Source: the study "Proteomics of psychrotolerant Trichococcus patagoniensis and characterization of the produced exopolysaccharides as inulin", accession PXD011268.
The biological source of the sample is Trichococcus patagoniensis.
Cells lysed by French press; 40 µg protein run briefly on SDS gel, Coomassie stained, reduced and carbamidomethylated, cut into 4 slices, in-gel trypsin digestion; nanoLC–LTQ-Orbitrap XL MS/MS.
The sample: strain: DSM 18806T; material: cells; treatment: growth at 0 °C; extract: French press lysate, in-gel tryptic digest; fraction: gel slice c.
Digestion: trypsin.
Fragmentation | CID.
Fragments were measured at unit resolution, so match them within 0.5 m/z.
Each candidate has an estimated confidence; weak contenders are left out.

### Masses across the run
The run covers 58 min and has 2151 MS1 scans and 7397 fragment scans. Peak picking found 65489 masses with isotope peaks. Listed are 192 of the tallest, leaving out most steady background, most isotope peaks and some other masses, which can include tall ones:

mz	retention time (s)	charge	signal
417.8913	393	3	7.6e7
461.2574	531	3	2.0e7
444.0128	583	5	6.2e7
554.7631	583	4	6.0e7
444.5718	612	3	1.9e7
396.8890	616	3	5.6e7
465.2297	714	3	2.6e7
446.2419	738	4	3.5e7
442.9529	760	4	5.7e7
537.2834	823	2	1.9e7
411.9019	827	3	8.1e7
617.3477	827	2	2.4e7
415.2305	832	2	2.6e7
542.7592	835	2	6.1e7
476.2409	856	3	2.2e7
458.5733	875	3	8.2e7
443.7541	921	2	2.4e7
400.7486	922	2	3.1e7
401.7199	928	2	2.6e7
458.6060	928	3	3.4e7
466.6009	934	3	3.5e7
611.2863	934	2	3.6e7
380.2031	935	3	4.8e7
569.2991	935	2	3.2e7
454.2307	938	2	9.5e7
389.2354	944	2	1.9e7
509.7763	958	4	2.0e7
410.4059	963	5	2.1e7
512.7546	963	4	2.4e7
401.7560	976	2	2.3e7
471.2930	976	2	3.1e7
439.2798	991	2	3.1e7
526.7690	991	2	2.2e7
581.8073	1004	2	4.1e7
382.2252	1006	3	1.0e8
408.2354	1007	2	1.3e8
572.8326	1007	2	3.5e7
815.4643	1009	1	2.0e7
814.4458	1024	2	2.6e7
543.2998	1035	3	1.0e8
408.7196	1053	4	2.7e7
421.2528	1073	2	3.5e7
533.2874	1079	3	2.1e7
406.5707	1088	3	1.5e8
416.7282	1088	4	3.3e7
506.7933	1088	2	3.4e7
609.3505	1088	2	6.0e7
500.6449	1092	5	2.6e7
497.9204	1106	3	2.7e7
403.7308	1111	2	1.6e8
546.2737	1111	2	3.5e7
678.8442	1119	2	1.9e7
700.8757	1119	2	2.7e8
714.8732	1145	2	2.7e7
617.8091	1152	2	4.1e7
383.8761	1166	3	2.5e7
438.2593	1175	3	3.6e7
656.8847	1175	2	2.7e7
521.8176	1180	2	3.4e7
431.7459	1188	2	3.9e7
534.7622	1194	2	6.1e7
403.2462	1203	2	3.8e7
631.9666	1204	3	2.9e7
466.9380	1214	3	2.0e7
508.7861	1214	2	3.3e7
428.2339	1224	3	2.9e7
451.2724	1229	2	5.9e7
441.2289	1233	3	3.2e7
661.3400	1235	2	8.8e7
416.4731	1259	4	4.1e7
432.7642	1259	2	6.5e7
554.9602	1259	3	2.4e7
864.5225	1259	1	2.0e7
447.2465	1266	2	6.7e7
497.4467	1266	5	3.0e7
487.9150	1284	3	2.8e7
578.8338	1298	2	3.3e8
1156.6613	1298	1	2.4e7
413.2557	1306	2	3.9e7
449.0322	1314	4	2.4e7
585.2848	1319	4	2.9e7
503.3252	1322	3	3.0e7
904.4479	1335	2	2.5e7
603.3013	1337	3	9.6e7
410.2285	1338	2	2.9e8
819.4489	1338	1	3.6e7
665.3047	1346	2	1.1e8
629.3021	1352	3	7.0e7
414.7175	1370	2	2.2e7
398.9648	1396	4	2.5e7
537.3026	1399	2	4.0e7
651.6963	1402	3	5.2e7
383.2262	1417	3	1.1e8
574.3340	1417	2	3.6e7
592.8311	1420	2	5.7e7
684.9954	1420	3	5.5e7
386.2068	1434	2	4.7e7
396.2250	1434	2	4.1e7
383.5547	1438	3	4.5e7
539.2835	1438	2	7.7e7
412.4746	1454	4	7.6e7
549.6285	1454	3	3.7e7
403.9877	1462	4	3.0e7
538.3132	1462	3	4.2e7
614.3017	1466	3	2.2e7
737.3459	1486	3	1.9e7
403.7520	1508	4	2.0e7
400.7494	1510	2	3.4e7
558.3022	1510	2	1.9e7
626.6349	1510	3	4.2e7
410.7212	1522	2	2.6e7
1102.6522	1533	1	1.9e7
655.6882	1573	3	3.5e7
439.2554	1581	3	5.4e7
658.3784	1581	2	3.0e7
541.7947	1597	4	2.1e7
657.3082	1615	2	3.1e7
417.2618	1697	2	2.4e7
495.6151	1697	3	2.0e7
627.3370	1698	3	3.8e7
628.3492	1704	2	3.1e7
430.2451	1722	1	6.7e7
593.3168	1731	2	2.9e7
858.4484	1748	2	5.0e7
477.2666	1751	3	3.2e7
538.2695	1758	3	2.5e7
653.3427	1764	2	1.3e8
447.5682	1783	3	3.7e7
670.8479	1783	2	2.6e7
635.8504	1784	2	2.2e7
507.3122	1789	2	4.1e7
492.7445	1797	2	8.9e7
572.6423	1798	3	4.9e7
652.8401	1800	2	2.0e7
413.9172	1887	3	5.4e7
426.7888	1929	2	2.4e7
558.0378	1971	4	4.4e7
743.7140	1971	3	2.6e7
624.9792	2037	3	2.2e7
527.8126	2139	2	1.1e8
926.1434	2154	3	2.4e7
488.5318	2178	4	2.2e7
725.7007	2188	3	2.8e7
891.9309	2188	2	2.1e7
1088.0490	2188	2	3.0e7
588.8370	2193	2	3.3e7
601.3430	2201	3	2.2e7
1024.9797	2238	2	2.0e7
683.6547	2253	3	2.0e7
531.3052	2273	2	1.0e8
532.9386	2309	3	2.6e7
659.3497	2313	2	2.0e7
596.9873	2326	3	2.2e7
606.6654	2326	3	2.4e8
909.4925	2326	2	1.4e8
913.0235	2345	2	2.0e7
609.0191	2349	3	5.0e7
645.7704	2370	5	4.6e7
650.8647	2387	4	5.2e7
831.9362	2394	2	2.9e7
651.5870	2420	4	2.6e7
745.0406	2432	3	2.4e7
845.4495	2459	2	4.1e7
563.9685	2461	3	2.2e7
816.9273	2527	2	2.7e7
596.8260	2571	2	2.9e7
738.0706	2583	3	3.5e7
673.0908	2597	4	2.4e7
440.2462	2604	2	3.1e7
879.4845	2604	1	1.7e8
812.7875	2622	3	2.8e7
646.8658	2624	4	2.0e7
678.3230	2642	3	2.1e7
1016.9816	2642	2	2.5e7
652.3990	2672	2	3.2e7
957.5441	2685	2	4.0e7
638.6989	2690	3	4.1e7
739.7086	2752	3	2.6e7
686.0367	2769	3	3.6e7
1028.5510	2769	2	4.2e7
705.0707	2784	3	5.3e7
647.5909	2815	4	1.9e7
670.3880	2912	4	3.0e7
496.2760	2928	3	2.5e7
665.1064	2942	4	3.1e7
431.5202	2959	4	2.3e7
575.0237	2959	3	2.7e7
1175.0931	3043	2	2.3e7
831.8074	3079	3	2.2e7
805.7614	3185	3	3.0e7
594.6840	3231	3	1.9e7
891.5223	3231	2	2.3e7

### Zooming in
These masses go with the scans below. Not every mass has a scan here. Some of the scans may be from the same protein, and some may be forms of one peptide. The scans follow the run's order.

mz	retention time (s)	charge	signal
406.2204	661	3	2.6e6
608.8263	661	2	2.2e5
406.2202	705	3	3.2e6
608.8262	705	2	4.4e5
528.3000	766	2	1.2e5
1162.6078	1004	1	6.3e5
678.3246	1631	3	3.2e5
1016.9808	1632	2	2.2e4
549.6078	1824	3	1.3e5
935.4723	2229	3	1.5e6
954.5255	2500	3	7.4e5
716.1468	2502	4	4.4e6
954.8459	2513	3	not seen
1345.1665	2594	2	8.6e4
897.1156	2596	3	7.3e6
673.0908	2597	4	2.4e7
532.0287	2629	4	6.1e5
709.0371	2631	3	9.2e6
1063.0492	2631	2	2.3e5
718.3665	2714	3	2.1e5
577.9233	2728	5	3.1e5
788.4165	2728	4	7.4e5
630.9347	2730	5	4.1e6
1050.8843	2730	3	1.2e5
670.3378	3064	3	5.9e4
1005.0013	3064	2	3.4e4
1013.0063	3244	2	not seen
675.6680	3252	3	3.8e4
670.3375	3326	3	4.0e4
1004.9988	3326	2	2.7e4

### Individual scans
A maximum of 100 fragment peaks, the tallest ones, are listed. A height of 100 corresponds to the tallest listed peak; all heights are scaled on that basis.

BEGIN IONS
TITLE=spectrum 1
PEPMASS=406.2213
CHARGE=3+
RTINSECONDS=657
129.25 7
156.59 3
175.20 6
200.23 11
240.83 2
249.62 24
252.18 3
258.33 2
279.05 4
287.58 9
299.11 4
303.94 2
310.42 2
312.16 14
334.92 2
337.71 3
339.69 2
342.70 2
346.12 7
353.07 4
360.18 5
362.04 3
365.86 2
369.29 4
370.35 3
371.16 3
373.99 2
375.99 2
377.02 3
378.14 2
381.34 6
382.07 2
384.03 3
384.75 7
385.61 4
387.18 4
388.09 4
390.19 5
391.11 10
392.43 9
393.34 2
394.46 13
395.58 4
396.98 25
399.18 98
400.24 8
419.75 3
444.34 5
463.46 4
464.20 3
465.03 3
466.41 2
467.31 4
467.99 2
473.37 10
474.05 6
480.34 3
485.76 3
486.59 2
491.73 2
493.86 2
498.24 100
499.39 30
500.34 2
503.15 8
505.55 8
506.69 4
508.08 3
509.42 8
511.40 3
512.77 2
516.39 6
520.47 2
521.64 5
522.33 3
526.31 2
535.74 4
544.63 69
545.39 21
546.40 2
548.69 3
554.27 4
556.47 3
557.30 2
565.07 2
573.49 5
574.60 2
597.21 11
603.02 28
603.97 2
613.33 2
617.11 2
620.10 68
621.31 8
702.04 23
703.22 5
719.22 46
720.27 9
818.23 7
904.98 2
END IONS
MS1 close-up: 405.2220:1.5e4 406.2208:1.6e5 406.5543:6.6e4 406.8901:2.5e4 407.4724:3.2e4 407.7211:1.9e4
Peak identities: 175.20 y1 +R | 312.16 y2 +H | 399.18 y3 +S | 498.24 y4 +V | 249.62 y4^2+ | 597.21 y5 +V | 509.42 y9^2+ | 544.63 y10^2+ +A | 620.10 b6 | 719.22 b7 +V | 200.23 b2 or y3^2+ | 400.24 y3 13C | 499.39 y4 13C | 720.27 b7 13C
Peptide call: KAGYT(fo)AVVSHR
Chance of being right: 0.75
Source protein: Enolase (eno, A0A2T5IN80), if the peptide is right

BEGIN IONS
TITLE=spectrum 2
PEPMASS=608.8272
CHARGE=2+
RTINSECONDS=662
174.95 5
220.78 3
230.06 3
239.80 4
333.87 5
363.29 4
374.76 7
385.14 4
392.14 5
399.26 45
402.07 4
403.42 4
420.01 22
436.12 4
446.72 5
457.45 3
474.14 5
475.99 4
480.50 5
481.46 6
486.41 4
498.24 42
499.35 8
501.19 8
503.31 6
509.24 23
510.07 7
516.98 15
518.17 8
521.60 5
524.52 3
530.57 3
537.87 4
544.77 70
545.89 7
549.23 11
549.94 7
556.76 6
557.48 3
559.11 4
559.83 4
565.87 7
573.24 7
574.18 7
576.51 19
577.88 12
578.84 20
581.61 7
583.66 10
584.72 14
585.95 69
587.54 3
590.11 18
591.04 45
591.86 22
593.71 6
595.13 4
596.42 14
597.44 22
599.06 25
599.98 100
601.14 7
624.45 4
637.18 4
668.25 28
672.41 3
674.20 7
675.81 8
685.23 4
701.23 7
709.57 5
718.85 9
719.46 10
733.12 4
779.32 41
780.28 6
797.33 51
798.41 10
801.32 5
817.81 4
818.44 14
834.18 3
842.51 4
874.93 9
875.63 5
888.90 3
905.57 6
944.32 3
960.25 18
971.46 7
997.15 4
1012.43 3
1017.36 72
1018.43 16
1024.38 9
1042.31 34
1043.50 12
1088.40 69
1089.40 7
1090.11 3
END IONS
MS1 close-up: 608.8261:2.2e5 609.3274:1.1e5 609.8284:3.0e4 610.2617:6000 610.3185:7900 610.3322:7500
Peak identities: 174.95 y1 +R | 498.24 y4 +VSH | 597.44 y5 +V | 668.25 y6 +A | 797.33 y7 +T(fo) | 960.25 y8 +Y | 1017.36 y9 +G | 509.24 y9^2+ | 1088.40 y10 +A | 544.77 y10^2+ | 420.01 b4 | 549.23 b5 +T(fo) | 719.46 b7 +AV | 818.44 b8 +V | 1042.31 b10 +SH | 402.07 b4-H2O | 701.23 b7-H2O | 801.32 b8-NH3 | 1024.38 b10-H2O | 392.14 a4 | 399.26 y3 or y7^2+ | 599.98 p-H2O^2+ | 499.35 y4 13C | 798.41 y7 13C | 1018.43 y9 13C | 1043.50 b10 13C | 1089.40 y10 13C
Peptide call: KAGYT(fo)AVVSHR
Chance of being right: 0.90
Source protein: Enolase (eno, A0A2T5IN80)

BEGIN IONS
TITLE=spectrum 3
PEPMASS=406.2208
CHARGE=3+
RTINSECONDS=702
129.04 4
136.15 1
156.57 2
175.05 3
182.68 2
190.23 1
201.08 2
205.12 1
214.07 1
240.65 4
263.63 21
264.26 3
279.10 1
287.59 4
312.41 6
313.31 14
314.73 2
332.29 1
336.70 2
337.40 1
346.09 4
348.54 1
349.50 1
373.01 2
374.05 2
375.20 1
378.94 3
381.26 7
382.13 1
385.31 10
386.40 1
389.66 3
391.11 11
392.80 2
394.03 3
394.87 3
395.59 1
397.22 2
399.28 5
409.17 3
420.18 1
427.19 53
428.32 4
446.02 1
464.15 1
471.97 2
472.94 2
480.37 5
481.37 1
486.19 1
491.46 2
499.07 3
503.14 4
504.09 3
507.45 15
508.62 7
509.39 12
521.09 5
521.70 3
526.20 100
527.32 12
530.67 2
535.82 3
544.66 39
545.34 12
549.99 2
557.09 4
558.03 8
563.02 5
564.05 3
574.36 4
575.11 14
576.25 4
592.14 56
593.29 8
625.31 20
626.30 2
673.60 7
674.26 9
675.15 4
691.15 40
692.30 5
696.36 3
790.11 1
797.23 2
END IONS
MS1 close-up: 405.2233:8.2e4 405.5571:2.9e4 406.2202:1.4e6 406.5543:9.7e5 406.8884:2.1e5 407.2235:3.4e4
Same neutral mass as scan 2, in a different charge state. A modification may sit on another residue here, which would move the fragments between the two sites. The peaks in common include scan 2's y1, y9^2+ and y10^2+.
Peak identities: 175.05 y1 +R | 427.19 y3 +S(fo)H | 526.20 y4 +V | 263.63 y4^2+ | 625.31 y5 +V | 313.31 y5^2+ | 696.36 y6 +A | 399.28 y7^2+ +T | 509.39 y9^2+ +GY | 544.66 y10^2+ +A | 521.09 b5 | 592.14 b6 +A | 691.15 b7 +V | 521.70 b10^2+ +VS(fo)H | 409.17 y3-H2O | 674.26 b7-NH3 | 428.32 y3 13C | 527.32 y4 13C | 593.29 b6 13C | 626.30 y5 13C | 675.15 b7-NH3 13C | 692.30 b7 13C
Peptide call: KAGYTAVVS(fo)HR
Chance of being right: 0.90
Source protein: Enolase (eno, A0A2T5IN80)

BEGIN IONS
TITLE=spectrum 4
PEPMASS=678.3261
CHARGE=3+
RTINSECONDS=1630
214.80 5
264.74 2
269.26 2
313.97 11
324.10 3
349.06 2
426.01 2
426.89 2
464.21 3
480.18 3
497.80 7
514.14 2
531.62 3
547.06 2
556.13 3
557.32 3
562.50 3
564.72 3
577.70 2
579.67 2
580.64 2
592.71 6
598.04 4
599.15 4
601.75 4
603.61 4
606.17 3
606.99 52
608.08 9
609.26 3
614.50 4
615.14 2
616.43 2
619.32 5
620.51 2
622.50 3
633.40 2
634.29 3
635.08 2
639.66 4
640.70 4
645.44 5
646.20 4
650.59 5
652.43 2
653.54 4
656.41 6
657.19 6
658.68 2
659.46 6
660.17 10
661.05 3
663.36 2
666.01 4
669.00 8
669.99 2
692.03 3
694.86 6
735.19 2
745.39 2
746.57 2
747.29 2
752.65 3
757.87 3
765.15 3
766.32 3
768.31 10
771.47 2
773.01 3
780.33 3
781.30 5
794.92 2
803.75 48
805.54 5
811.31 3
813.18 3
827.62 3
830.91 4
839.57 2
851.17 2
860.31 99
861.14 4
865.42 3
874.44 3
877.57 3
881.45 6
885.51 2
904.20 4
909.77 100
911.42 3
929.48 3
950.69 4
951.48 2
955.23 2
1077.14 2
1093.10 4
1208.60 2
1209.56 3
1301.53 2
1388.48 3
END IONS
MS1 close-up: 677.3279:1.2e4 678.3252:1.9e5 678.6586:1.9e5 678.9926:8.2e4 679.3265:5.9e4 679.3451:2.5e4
Peak identities: 1388.48 y12 | 768.31 y13^2+ +M(ox) | 803.75 y14^2+ +A | 860.31 y15^2+ +L | 909.77 y16^2+ +V | 606.99 y16^3+ | 214.80 b2 +DV | 313.97 b3 +V | 813.18 b8-H2O
Peptide call: DVVLAM(ox)DAASSEFYNKEK
Chance of being right: 0.90
Source protein: Enolase (eno, A0A2T5IN80)

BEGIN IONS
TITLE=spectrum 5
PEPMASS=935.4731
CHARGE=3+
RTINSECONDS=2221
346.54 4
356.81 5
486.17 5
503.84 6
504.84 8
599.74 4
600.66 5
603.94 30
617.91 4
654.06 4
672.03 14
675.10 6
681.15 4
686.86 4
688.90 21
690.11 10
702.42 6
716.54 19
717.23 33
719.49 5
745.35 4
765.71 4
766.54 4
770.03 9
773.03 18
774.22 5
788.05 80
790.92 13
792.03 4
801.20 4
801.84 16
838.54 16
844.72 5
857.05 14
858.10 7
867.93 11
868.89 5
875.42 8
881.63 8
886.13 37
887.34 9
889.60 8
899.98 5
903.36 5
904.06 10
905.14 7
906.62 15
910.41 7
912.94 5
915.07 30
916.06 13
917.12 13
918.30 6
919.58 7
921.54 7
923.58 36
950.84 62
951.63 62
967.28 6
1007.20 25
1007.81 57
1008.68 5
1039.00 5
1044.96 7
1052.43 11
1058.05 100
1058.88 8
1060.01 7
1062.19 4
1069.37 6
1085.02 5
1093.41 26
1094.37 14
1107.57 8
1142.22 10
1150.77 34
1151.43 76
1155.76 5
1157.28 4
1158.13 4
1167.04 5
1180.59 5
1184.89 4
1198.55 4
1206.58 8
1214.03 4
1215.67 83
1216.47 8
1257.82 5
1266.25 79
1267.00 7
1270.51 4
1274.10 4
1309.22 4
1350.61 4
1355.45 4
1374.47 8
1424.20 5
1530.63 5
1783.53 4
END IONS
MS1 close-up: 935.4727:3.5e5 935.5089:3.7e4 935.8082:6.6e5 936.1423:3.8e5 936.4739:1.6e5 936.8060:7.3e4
Peak identities: 889.60 y8 | 716.54 y14^2+ | 801.84 y16^2+ +AV | 950.84 y19^2+ +ADI | 1007.81 y20^2+ +I | 1058.05 y21^2+ +T | 1093.41 y22^2+ +A | 1151.43 y23^2+ +D | 1215.67 y24^2+ +E | 1266.25 y25^2+ +T | 1158.13 b24^2+ | 1142.22 y23-H2O^2+ | 1206.58 y24-H2O^2+ | 486.17 b5-H2O | 857.05 b18-H2O^2+ | 906.62 y27^3+ or y18-H2O^2+
Peptide call: SGETEDATIADIAVATNAGQIKTGSLS(fo)R
Chance of being right: 0.45
Close rivals: SGETEDATIADIAVATNAGQIKTGS(fo)LSR - 0.30; SGETEDATIADIAVATNAGQIKT(fo)GSLSR - 0.05
Too few site-determining ions to place the modification firmly.
Source protein: Enolase (eno, A0A2T5IN80)

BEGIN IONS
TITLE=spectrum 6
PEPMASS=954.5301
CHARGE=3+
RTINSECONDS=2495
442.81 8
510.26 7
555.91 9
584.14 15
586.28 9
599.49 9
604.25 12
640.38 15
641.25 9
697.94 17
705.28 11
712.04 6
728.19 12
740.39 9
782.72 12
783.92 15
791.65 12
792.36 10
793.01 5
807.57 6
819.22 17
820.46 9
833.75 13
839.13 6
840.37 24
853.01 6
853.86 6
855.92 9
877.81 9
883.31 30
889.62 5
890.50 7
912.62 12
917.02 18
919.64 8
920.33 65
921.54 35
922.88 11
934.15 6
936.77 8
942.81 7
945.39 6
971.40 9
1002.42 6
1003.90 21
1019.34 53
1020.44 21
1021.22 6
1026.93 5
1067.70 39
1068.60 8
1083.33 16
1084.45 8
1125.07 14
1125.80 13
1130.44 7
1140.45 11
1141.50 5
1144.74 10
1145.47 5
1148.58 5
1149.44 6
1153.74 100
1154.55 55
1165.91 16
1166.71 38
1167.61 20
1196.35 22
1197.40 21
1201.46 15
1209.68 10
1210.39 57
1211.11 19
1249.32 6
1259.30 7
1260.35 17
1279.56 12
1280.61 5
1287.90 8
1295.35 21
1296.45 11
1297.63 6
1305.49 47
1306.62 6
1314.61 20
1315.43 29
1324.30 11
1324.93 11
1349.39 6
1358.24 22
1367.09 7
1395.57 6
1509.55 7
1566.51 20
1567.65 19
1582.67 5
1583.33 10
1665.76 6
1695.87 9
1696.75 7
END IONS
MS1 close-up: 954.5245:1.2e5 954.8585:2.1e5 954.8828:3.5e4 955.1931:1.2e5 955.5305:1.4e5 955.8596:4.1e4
Peak identities: 604.25 y5 | 705.28 y6 +T | 819.22 y7 +N | 920.33 y8 +T | 1019.34 y9 +V | 510.26 y9^2+ | 1166.71 y10 +F | 1279.56 y11 +L | 640.38 y11^2+ | 697.94 y12^2+ +D | 1509.55 y13 +D | 1566.51 y14 +G | 783.92 y14^2+ | 1665.76 y15 +V | 833.75 y15^2+ | 889.62 y16^2+ +I | 1003.90 y18^2+ +VQ | 1067.70 y19^2+ +K | 712.04 y19^3+ | 1125.07 y20^2+ +D | 1153.74 y21^2+ +G | 1210.39 y22^2+ +L | 1324.30 y24^2+ +EV | 883.31 y24^3+ | 728.19 b7 | 1083.33 b10 +KVQ | 1196.35 b11 +I | 1295.35 b12 +V | 1582.67 b15 +GDD | 791.65 b15^2+ | 1695.87 b16 +L | 971.40 b18^2+ +FV | 1314.61 b24^2+ | 1358.24 b25^2+ +S | 1002.42 y9-NH3 | 1149.44 y10-NH3 | 782.72 b15-H2O^2+ | 1305.49 b24-H2O^2+ | 555.91 y15^3+ or b5 | 1020.44 y9 13C | 1084.45 b10 13C | 1167.61 y10 13C | 1197.40 b11 13C | 1280.61 y11 13C | 1296.45 b12 13C | 1567.65 y14 13C | 1696.75 b16 13C
Peptide call: LTEVLGDKVQIVGDDLFVTNTEKLSK
Chance of being right: 0.99
Source protein: Enolase (eno, A0A2T5IN80)

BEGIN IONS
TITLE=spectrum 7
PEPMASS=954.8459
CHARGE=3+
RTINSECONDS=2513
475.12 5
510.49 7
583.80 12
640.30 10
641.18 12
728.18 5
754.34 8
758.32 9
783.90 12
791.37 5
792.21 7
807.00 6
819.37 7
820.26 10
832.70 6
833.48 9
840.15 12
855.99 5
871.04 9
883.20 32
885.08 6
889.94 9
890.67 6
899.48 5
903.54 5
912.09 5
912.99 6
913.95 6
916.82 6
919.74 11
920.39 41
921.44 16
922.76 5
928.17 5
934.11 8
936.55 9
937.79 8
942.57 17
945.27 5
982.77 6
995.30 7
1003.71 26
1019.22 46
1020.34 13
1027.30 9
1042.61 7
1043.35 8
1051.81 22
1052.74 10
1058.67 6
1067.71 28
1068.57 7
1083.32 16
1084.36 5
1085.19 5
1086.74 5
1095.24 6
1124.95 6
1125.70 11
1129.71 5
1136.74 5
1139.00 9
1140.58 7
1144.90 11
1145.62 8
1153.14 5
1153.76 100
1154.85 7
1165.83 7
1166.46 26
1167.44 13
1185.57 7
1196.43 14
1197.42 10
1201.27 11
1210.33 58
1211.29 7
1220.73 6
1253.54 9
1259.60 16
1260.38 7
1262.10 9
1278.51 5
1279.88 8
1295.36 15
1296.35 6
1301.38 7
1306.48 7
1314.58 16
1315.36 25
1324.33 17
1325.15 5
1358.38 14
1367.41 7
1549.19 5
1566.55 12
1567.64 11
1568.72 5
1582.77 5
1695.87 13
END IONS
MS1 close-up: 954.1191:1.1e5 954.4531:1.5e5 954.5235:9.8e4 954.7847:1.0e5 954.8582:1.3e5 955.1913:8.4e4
Peak identities: 475.12 y4 | 819.37 y7 +NTE | 920.39 y8 +T | 1019.22 y9 +V | 1166.46 y10 +F | 583.80 y10^2+ | 640.30 y11^2+ +L | 1566.55 y14 +GDD | 783.90 y14^2+ | 833.48 y15^2+ +V | 889.94 y16^2+ +I | 1003.71 y18^2+ +VQ | 1067.71 y19^2+ +K | 1124.95 y20^2+ +D | 1153.76 y21^2+ +G | 1210.33 y22^2+ +L | 1259.60 y23^2+ +V | 1324.33 y24^2+ +E | 883.20 y24^3+ | 728.18 b7 | 1083.32 b10 +KVQ | 1196.43 b11 +I | 1295.36 b12 +V | 1582.77 b15 +GDD | 1695.87 b16 +L | 1314.58 b24^2+ | 1358.38 b25^2+ +S | 1278.51 b12-NH3 | 921.44 y8 13C | 1020.34 y9 13C | 1084.36 b10 13C | 1167.44 y10 13C | 1197.42 b11 13C | 1296.35 b12 13C | 1567.64 y14 13C
Peptide call: LTEVLGDKVQIVGDDLFVTNTEKLSK with an M+1 precursor
Chance of being right: 0.90
Source protein: Enolase (eno, A0A2T5IN80)

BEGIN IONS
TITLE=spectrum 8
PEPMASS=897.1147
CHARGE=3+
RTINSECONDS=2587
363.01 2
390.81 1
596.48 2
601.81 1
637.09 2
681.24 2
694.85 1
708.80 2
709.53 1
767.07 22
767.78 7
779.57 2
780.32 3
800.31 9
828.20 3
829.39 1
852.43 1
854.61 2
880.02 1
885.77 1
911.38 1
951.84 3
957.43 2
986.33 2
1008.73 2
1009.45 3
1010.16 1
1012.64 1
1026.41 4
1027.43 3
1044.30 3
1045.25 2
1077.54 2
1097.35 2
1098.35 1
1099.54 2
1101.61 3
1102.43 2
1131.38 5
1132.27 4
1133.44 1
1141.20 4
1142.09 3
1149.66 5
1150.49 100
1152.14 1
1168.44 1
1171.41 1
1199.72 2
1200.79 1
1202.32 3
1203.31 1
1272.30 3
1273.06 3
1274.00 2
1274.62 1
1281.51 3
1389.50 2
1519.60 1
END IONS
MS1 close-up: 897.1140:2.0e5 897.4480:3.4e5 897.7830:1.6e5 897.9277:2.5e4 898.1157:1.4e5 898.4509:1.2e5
Peak identities: 828.20 y6 | 1044.30 y8 +SE | 1131.38 y9 +S | 1202.32 y10 +A | 951.84 y17^2+ | 1008.73 y18^2+ +D | 1101.61 y20^2+ +GK | 1150.49 y21^2+ +P | 767.07 y21^3+ | 800.31 y22^3+ +V | 1281.51 y23^2+ +Y | 986.33 b10 | 780.32 b16^2+ | 1026.41 y8-H2O | 1077.54 b21-H2O^2+ | 363.01 a4 | 829.39 y6 13C | 1027.43 y8-H2O 13C | 1045.25 y8 13C | 1132.27 y9 13C | 1203.31 y10 13C
Peptide call: AGYVPGKDVVLAMDAASSEFYNKEK
Chance of being right: 0.99
Source protein: Enolase (eno, A0A2T5IN80)

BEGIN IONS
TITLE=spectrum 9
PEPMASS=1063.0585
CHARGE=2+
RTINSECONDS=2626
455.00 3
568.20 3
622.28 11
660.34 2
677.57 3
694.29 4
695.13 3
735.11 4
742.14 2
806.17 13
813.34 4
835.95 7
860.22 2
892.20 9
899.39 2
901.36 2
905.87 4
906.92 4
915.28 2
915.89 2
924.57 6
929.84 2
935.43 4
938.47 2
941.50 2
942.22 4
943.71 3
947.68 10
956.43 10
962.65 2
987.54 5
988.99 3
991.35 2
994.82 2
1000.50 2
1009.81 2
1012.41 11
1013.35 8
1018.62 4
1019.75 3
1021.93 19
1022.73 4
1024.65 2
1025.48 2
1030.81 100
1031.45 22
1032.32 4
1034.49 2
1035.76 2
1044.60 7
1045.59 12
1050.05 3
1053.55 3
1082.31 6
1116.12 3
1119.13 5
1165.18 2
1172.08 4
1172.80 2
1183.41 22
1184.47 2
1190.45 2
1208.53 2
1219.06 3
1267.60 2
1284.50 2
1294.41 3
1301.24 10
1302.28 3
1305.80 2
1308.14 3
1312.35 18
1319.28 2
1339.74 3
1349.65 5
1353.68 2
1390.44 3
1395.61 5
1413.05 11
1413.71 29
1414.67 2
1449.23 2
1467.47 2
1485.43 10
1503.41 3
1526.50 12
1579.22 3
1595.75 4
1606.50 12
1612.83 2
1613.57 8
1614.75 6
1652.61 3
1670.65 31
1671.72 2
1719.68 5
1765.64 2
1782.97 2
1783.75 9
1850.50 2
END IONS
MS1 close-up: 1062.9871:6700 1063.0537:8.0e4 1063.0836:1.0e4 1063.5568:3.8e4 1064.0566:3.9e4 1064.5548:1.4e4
Peak identities: 622.28 y5 | 735.11 y6 +I | 806.17 y7 +A | 935.43 y8 +E | 1082.31 y9 +F | 1183.41 y10 +T | 1312.35 y11 +E | 1413.71 y12 +T | 1526.50 y13 +L | 1613.57 y14 +S | 1670.65 y15 +G | 835.95 y15^2+ | 1783.75 y16 +I | 892.20 y16^2+ | 956.43 y17^2+ +Q | 455.00 b4 | 813.34 b8 | 942.22 b9 +E | 1190.45 b11 +TF | 1319.28 b12 +E | 1390.44 b13 +A | 1503.41 b14 +I | 1294.41 y11-H2O | 1395.61 y12-H2O | 1595.75 y14-H2O | 1652.61 y15-H2O | 694.29 b7-H2O | 1485.43 b14-H2O | 1184.47 y10 13C | 1414.67 y12 13C | 1671.72 y15 13C
Peptide call: VNQIGSLTETFEAIEM(ox)AKK
Chance of being right: 0.99
Source protein: Enolase (eno, A0A2T5IN80)

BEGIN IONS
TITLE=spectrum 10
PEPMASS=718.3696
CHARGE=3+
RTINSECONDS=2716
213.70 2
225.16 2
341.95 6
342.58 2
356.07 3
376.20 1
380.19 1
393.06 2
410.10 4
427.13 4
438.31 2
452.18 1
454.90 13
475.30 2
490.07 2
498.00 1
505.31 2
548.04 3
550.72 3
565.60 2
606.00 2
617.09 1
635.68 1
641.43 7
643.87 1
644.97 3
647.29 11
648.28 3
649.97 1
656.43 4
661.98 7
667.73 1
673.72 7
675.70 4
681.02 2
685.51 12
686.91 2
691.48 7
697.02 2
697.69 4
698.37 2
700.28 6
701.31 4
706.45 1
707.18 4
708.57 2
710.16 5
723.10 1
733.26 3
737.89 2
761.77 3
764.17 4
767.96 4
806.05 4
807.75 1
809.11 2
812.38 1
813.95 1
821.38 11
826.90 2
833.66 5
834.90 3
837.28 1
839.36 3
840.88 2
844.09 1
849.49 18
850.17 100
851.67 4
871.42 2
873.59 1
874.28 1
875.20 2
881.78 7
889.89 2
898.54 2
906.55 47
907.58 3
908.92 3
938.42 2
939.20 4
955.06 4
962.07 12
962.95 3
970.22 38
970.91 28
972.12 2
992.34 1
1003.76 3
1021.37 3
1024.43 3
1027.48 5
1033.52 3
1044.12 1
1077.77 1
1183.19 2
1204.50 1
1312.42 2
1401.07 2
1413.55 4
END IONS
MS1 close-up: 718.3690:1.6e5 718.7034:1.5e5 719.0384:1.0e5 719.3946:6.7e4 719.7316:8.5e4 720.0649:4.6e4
Compared with scan 9, this peptide measures about 27.98 Da heavier. Shared peaks include scan 9's b4 and y12. Shifted by that mass, divided by the ion's charge: that scan's y15^2+ to 850.17, y16^2+ to 906.55, y17^2+ to 970.91.
Peak identities: 1413.55 y12 | 707.18 y12^2+ | 821.38 y14^2+ +S(fo)L | 850.17 y15^2+ +G | 906.55 y16^2+ +I | 970.91 y17^2+ +Q | 647.29 y17^3+ | 1027.48 y18^2+ +N | 685.51 y18^3+ | 341.95 b3 +VNQ | 454.90 b4 +I | 1003.76 b18^2+
Peptide call: VNQIGS(fo)LTETFEAIEM(ox)AKK
Chance of being right: 0.80
Close rivals: VNQIGSLTET(fo)FEAIEM(ox)AKK - 0.05
Too few site-determining ions to place the modification firmly.
Source protein: Enolase (eno, A0A2T5IN80)

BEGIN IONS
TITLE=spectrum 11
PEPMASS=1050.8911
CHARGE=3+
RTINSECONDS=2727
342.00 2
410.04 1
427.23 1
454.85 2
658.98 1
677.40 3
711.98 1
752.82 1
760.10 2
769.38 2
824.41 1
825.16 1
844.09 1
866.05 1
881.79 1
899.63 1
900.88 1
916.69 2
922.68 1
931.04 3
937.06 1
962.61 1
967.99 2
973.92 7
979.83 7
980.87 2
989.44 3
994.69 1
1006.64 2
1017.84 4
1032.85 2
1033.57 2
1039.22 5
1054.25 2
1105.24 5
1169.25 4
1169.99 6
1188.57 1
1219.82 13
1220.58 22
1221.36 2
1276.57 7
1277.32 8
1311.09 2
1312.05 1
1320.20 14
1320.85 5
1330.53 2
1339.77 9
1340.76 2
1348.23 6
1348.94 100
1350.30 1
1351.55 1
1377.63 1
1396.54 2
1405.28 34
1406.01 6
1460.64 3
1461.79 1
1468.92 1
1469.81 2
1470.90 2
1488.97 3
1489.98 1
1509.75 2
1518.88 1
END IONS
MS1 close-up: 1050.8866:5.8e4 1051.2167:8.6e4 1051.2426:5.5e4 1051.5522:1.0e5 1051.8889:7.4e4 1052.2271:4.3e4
Peak identities: 989.44 y9 | 760.10 y14^2+ | 1105.24 y20^2+ | 1169.99 y21^2+ +E | 1220.58 y22^2+ +T | 1276.57 y23^2+ +L | 1320.20 y24^2+ +S | 1348.94 y25^2+ +G | 1405.28 y26^2+ +I | 342.00 b3 +VNQ | 1488.97 b28^2+ | 1339.77 y25-H2O^2+
Peptide call: VNQIGSLTETFEAIEMAKKAGYTAVVSHR
Chance of being right: 0.99
Source protein: Enolase (eno, A0A2T5IN80)

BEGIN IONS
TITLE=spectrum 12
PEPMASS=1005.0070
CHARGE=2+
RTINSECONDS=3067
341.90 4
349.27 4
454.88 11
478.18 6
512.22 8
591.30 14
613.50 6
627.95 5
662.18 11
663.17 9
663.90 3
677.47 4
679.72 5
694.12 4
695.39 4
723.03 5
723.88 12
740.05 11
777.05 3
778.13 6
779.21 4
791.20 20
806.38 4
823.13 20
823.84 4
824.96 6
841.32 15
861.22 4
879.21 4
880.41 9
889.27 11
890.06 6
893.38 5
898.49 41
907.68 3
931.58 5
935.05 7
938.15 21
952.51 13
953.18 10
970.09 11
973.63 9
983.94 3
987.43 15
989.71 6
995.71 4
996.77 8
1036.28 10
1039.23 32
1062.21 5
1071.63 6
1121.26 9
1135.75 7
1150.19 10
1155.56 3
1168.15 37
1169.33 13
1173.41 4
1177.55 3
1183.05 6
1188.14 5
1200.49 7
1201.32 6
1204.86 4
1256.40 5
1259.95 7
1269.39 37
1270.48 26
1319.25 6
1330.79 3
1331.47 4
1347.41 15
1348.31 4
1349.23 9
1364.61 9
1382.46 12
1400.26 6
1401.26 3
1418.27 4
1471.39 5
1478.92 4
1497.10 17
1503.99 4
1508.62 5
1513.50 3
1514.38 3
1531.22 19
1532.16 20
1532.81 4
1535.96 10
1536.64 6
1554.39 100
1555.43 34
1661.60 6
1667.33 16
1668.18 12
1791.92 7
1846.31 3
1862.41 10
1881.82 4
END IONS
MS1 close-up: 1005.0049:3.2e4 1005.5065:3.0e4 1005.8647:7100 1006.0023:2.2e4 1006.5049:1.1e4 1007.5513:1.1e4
Relative to scan 9, this peptide measures about 116.10 Da lighter. Shared peaks include that scan's b4. Moved by the same mass, divided by the ion's charge: scan 9's y15 to 1554.39 (y14 here), y16 to 1667.33 (y15 here), y17^2+ to 898.49 (y16^2+ here).
Peak identities: 478.18 y4 | 591.30 y5 +I | 662.18 y6 +A | 791.20 y7 +E | 938.15 y8 +F | 1039.23 y9 +T | 1168.15 y10 +E | 1269.39 y11 +T | 1382.46 y12 +L | 1554.39 y14 +GS(fo) | 1667.33 y15 +I | 898.49 y16^2+ +Q | 341.90 b3 +VNQ | 454.88 b4 +I | 512.22 b5 +G | 740.05 b7 +S(fo)L | 841.32 b8 +T | 970.09 b9 +E | 1347.41 b12 +TFE | 1418.27 b13 +A | 1862.41 b17 | 1150.19 y10-H2O | 1536.64 y14-H2O | 889.27 y16-H2O^2+ | 723.03 b7-NH3 | 823.13 b8-H2O | 953.18 b9-NH3 | 1200.49 b11-H2O | 1513.50 b14-H2O | 1514.38 b14-NH3 | 1169.33 y10 13C | 1270.48 y11 13C | 1348.31 b12 13C | 1555.43 y14 13C | 1668.18 y15 13C
Peptide call: VNQIGS(fo)LTETFEAIEMAK
Chance of being right: 0.90
Source protein: Enolase (eno, A0A2T5IN80)

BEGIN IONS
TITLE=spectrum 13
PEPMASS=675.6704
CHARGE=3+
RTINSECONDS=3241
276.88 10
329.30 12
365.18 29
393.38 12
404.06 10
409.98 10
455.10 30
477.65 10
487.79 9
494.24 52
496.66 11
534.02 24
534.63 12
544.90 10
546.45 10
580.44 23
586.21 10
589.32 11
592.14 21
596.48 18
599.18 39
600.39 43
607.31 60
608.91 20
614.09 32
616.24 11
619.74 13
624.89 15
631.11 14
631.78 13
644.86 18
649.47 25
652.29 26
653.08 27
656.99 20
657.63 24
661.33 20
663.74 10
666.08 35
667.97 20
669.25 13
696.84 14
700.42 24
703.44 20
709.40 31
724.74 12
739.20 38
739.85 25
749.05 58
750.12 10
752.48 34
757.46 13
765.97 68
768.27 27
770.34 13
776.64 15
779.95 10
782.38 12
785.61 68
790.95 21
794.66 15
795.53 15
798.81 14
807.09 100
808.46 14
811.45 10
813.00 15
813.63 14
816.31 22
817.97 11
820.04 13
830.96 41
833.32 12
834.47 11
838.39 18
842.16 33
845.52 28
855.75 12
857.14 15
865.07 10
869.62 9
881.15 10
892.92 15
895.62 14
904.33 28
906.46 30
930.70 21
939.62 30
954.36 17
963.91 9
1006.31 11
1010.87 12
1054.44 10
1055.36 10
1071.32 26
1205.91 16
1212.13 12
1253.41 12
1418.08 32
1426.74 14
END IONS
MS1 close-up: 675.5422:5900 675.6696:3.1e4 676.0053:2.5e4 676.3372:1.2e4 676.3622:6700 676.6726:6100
Against scan 12, the neutral mass is about 15.99 Da heavier. Recurring here: that scan's b4. Moved by the same mass, divided by the ion's charge: scan 12's y4 to 494.24, y5 to 607.31, y7 to 807.09, y8 to 954.36, y16^2+ to 906.46.
Peak identities: 365.18 y3 +M(ox)AK | 494.24 y4 +E | 607.31 y5 +I | 807.09 y7 +EA | 954.36 y8 +F | 657.63 y11^2+ +TET(fo) | 1426.74 y12 +L | 785.61 y14^2+ +GS | 842.16 y15^2+ +I | 906.46 y16^2+ +Q | 455.10 b4 | 599.18 b6 +GS | 830.96 b15^2+ | 904.33 b16^2+ +M(ox) | 939.62 b17^2+ +A | 757.46 y13^2+ or b14-H2O^2+
Peptide call: VNQIGSLTET(fo)FEAIEM(ox)AK
Chance of being right: 0.70
Close rivals: VNQIGSLT(fo)ETFEAIEM(ox)AK - 0.10
Too few site-determining ions to place the modification firmly.
Source protein: Enolase (eno, A0A2T5IN80), if the peptide is right

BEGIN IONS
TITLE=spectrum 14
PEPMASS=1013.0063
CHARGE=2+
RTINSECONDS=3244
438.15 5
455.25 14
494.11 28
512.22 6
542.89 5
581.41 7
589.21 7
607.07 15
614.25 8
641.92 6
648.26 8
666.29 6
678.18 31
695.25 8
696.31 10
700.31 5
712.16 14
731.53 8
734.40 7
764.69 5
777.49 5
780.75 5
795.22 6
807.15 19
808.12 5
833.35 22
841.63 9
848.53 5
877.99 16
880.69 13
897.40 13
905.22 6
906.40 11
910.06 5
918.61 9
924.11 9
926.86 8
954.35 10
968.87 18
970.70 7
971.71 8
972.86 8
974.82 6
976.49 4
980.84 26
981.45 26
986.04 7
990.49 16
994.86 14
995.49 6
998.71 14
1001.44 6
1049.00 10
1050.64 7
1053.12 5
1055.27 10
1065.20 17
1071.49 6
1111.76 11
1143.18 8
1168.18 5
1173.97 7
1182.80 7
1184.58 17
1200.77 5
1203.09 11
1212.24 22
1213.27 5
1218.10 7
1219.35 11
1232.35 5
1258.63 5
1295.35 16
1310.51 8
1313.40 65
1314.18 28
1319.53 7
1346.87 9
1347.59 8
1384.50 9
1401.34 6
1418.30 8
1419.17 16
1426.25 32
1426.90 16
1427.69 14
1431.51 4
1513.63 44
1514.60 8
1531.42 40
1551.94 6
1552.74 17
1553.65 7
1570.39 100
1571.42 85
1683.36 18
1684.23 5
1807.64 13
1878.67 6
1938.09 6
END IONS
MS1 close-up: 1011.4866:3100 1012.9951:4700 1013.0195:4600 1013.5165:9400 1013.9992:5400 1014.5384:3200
Relative to scan 12, the neutral mass is about 16.00 Da heavier. The peaks in common include that scan's b4, b5, b12 and b13. Shifted by that mass: scan 12's b17 to 1878.67, y5 to 607.07, y6 to 678.18, y7 to 807.15, y8 to 954.35.
Peak identities: 607.07 y5 | 678.18 y6 +A | 807.15 y7 +E | 954.35 y8 +F | 1055.27 y9 +T | 1184.58 y10 +E | 1313.40 y11 +T(fo) | 1426.25 y12 +L | 1513.63 y13 +S | 1570.39 y14 +G | 906.40 y16^2+ +QI | 455.25 b4 | 512.22 b5 +G | 712.16 b7 +SL | 1071.49 b10 +T(fo)ET | 1347.59 b12 +FE | 1418.30 b13 +A | 1531.42 b14 +I | 1807.64 b16 +EM(ox) | 1878.67 b17 +A | 589.21 y5-H2O | 1295.35 y11-H2O | 833.35 y15-H2O^2+ | 897.40 y16-H2O^2+ | 438.15 b4-NH3 | 695.25 b7-NH3 | 1401.34 b13-NH3 | 1319.53 a12 | 494.11 y4 or b5-H2O | 808.12 y7 13C | 1571.42 y14 13C
Peptide call: VNQIGSLT(fo)ETFEAIEM(ox)AK
Chance of being right: 0.85
Close rivals: VNQIGSLTET(fo)FEAIEM(ox)AK - 0.05
Too few site-determining ions to place the modification firmly.
Source protein: Enolase (eno, A0A2T5IN80)

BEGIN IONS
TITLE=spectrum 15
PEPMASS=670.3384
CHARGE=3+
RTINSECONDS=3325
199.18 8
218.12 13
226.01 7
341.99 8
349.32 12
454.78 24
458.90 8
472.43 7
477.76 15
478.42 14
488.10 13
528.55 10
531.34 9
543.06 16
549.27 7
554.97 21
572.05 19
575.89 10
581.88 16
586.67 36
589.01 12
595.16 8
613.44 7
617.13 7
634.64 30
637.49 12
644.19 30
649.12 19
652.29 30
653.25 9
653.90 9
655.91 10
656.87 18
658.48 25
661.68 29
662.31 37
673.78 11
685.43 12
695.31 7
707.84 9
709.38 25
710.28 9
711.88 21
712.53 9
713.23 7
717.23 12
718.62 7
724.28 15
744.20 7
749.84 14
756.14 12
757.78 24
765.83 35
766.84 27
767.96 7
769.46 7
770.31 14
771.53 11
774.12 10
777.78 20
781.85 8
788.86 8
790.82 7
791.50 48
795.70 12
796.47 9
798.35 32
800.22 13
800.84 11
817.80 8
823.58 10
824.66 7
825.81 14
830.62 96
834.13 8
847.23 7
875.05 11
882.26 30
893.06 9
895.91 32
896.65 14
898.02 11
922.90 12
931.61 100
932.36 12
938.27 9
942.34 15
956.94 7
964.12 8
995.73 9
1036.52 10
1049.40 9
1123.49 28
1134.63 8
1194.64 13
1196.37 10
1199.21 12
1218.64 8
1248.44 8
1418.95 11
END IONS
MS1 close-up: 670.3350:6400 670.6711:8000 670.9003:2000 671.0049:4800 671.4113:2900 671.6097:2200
Same neutral mass as scan 12, in a different charge state, but 4 min later. A modification may sit on another residue here, which would move the fragments between the two sites. Recurring here: that scan's b3, y6, y7 and y8.
Peak identities: 218.12 y2 +AK | 349.32 y3 +M | 662.31 y6 +AIE | 791.50 y7 +E | 938.27 y8 +F | 1196.37 y10 +ET(fo) | 649.12 y11^2+ +T | 749.84 y13^2+ +SL | 777.78 y14^2+ +G | 341.99 b3 +VNQ | 712.53 b7 | 942.34 b9 +TE | 1218.64 b11 +T(fo)F | 830.62 b15^2+ | 896.65 b16^2+ +M | 931.61 b17^2+ +A | 695.31 b7-NH3
Peptide call: VNQIGSLTET(fo)FEAIEMAK
Chance of being right: 0.85
Close rivals: VNQIGSLT(fo)ETFEAIEMAK - 0.05
Too few site-determining ions to place the modification firmly.
Source protein: Enolase (eno, A0A2T5IN80)

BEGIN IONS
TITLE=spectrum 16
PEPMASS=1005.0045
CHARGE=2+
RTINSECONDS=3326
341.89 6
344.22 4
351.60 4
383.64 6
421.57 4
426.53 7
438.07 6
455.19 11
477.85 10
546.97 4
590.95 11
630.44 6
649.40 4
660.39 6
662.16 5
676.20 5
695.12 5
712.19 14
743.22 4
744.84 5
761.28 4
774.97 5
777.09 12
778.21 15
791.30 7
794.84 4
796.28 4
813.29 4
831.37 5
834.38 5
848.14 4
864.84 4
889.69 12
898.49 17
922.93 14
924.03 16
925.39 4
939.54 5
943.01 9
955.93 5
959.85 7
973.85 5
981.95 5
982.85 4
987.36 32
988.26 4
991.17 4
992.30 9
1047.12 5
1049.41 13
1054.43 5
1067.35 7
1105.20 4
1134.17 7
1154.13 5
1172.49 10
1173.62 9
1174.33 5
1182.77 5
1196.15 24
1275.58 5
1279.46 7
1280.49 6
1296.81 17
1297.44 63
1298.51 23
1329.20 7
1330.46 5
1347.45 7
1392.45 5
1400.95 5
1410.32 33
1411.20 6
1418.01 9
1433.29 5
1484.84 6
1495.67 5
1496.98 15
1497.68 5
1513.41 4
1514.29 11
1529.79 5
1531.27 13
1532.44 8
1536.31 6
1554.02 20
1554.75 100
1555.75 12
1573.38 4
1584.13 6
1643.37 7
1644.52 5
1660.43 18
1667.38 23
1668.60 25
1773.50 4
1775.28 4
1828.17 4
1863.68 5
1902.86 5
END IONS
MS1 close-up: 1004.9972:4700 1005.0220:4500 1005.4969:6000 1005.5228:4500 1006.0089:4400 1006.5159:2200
The same neutral mass as scan 15, at another charge and at about the same time. Recurring here: that scan's b3, b7, y6 and y10.
Peak identities: 477.85 y4 | 590.95 y5 +I | 662.16 y6 +A | 1067.35 y9 +T(fo)FE | 1196.15 y10 +E | 1297.44 y11 +T | 1410.32 y12 +L | 1554.75 y14 +GS | 1667.38 y15 +I | 898.49 y16^2+ +Q | 341.89 b3 +VNQ | 455.19 b4 +I | 712.19 b7 +GSL | 813.29 b8 +T | 1347.45 b12 | 1531.27 b14 +AI | 1660.43 b15 +E | 1392.45 y12-H2O | 1536.31 y14-H2O | 438.07 b4-NH3 | 695.12 b7-NH3 | 796.28 b8-NH3 | 924.03 b9-H2O | 1329.20 b12-H2O | 1513.41 b14-H2O | 1514.29 b14-NH3 | 1643.37 b15-NH3 | 1773.50 b16-H2O | 1298.51 y11 13C | 1411.20 y12 13C | 1532.44 b14 13C | 1555.75 y14 13C | 1644.52 b15-NH3 13C
Peptide call: VNQIGSLTET(fo)FEAIEMAK
Chance of being right: 0.90
Source protein: Enolase (eno, A0A2T5IN80)

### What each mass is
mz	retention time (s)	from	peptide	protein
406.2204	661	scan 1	KAGYT(fo)AVVSHR (uncertain)	eno, if the peptide is right
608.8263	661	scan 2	KAGYT(fo)AVVSHR	eno
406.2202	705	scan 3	KAGYTAVVS(fo)HR	eno
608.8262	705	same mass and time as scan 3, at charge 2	KAGYTAVVS(fo)HR	eno
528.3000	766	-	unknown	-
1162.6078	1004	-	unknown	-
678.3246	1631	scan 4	DVVLAM(ox)DAASSEFYNKEK	eno
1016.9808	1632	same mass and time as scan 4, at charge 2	DVVLAM(ox)DAASSEFYNKEK	eno
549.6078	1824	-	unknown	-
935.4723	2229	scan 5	SGETEDATIADIAVATNAGQIKTGSLS(fo)R (site uncertain)	eno
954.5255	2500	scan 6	LTEVLGDKVQIVGDDLFVTNTEKLSK	eno
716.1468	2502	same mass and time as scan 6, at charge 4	LTEVLGDKVQIVGDDLFVTNTEKLSK	eno
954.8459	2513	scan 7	LTEVLGDKVQIVGDDLFVTNTEKLSK with an M+1 precursor	eno
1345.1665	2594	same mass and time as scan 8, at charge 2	AGYVPGKDVVLAMDAASSEFYNKEK	eno
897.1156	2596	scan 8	AGYVPGKDVVLAMDAASSEFYNKEK	eno
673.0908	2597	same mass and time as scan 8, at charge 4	AGYVPGKDVVLAMDAASSEFYNKEK	eno
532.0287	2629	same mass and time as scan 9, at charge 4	VNQIGSLTETFEAIEM(ox)AKK	eno
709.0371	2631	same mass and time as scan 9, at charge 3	VNQIGSLTETFEAIEM(ox)AKK	eno
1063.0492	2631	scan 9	VNQIGSLTETFEAIEM(ox)AKK	eno
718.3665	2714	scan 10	VNQIGS(fo)LTETFEAIEM(ox)AKK (site uncertain)	eno
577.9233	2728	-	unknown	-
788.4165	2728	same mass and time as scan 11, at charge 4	VNQIGSLTETFEAIEMAKKAGYTAVVSHR	eno
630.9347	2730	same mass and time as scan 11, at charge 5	VNQIGSLTETFEAIEMAKKAGYTAVVSHR	eno
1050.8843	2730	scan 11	VNQIGSLTETFEAIEMAKKAGYTAVVSHR	eno
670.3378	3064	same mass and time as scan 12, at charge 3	VNQIGS(fo)LTETFEAIEMAK	eno
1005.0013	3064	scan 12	VNQIGS(fo)LTETFEAIEMAK	eno
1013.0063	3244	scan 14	VNQIGSLT(fo)ETFEAIEM(ox)AK (site uncertain)	eno
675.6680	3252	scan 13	VNQIGSLTET(fo)FEAIEM(ox)AK (uncertain)	eno, if the peptide is right
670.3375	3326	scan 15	VNQIGSLTET(fo)FEAIEMAK (site uncertain)	eno
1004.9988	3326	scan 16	VNQIGSLTET(fo)FEAIEMAK	eno

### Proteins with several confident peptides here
- Scans 2, 3, 4, 5, 6, 7, 8, 9, 10, 11, 12, 14, 15 and 16: 8 peptides of Enolase (eno, A0A2T5IN80). These scans cover residues 229-253, 302-327 and 341-397 of its 432 residues. Scans 1 and 13 may belong here too.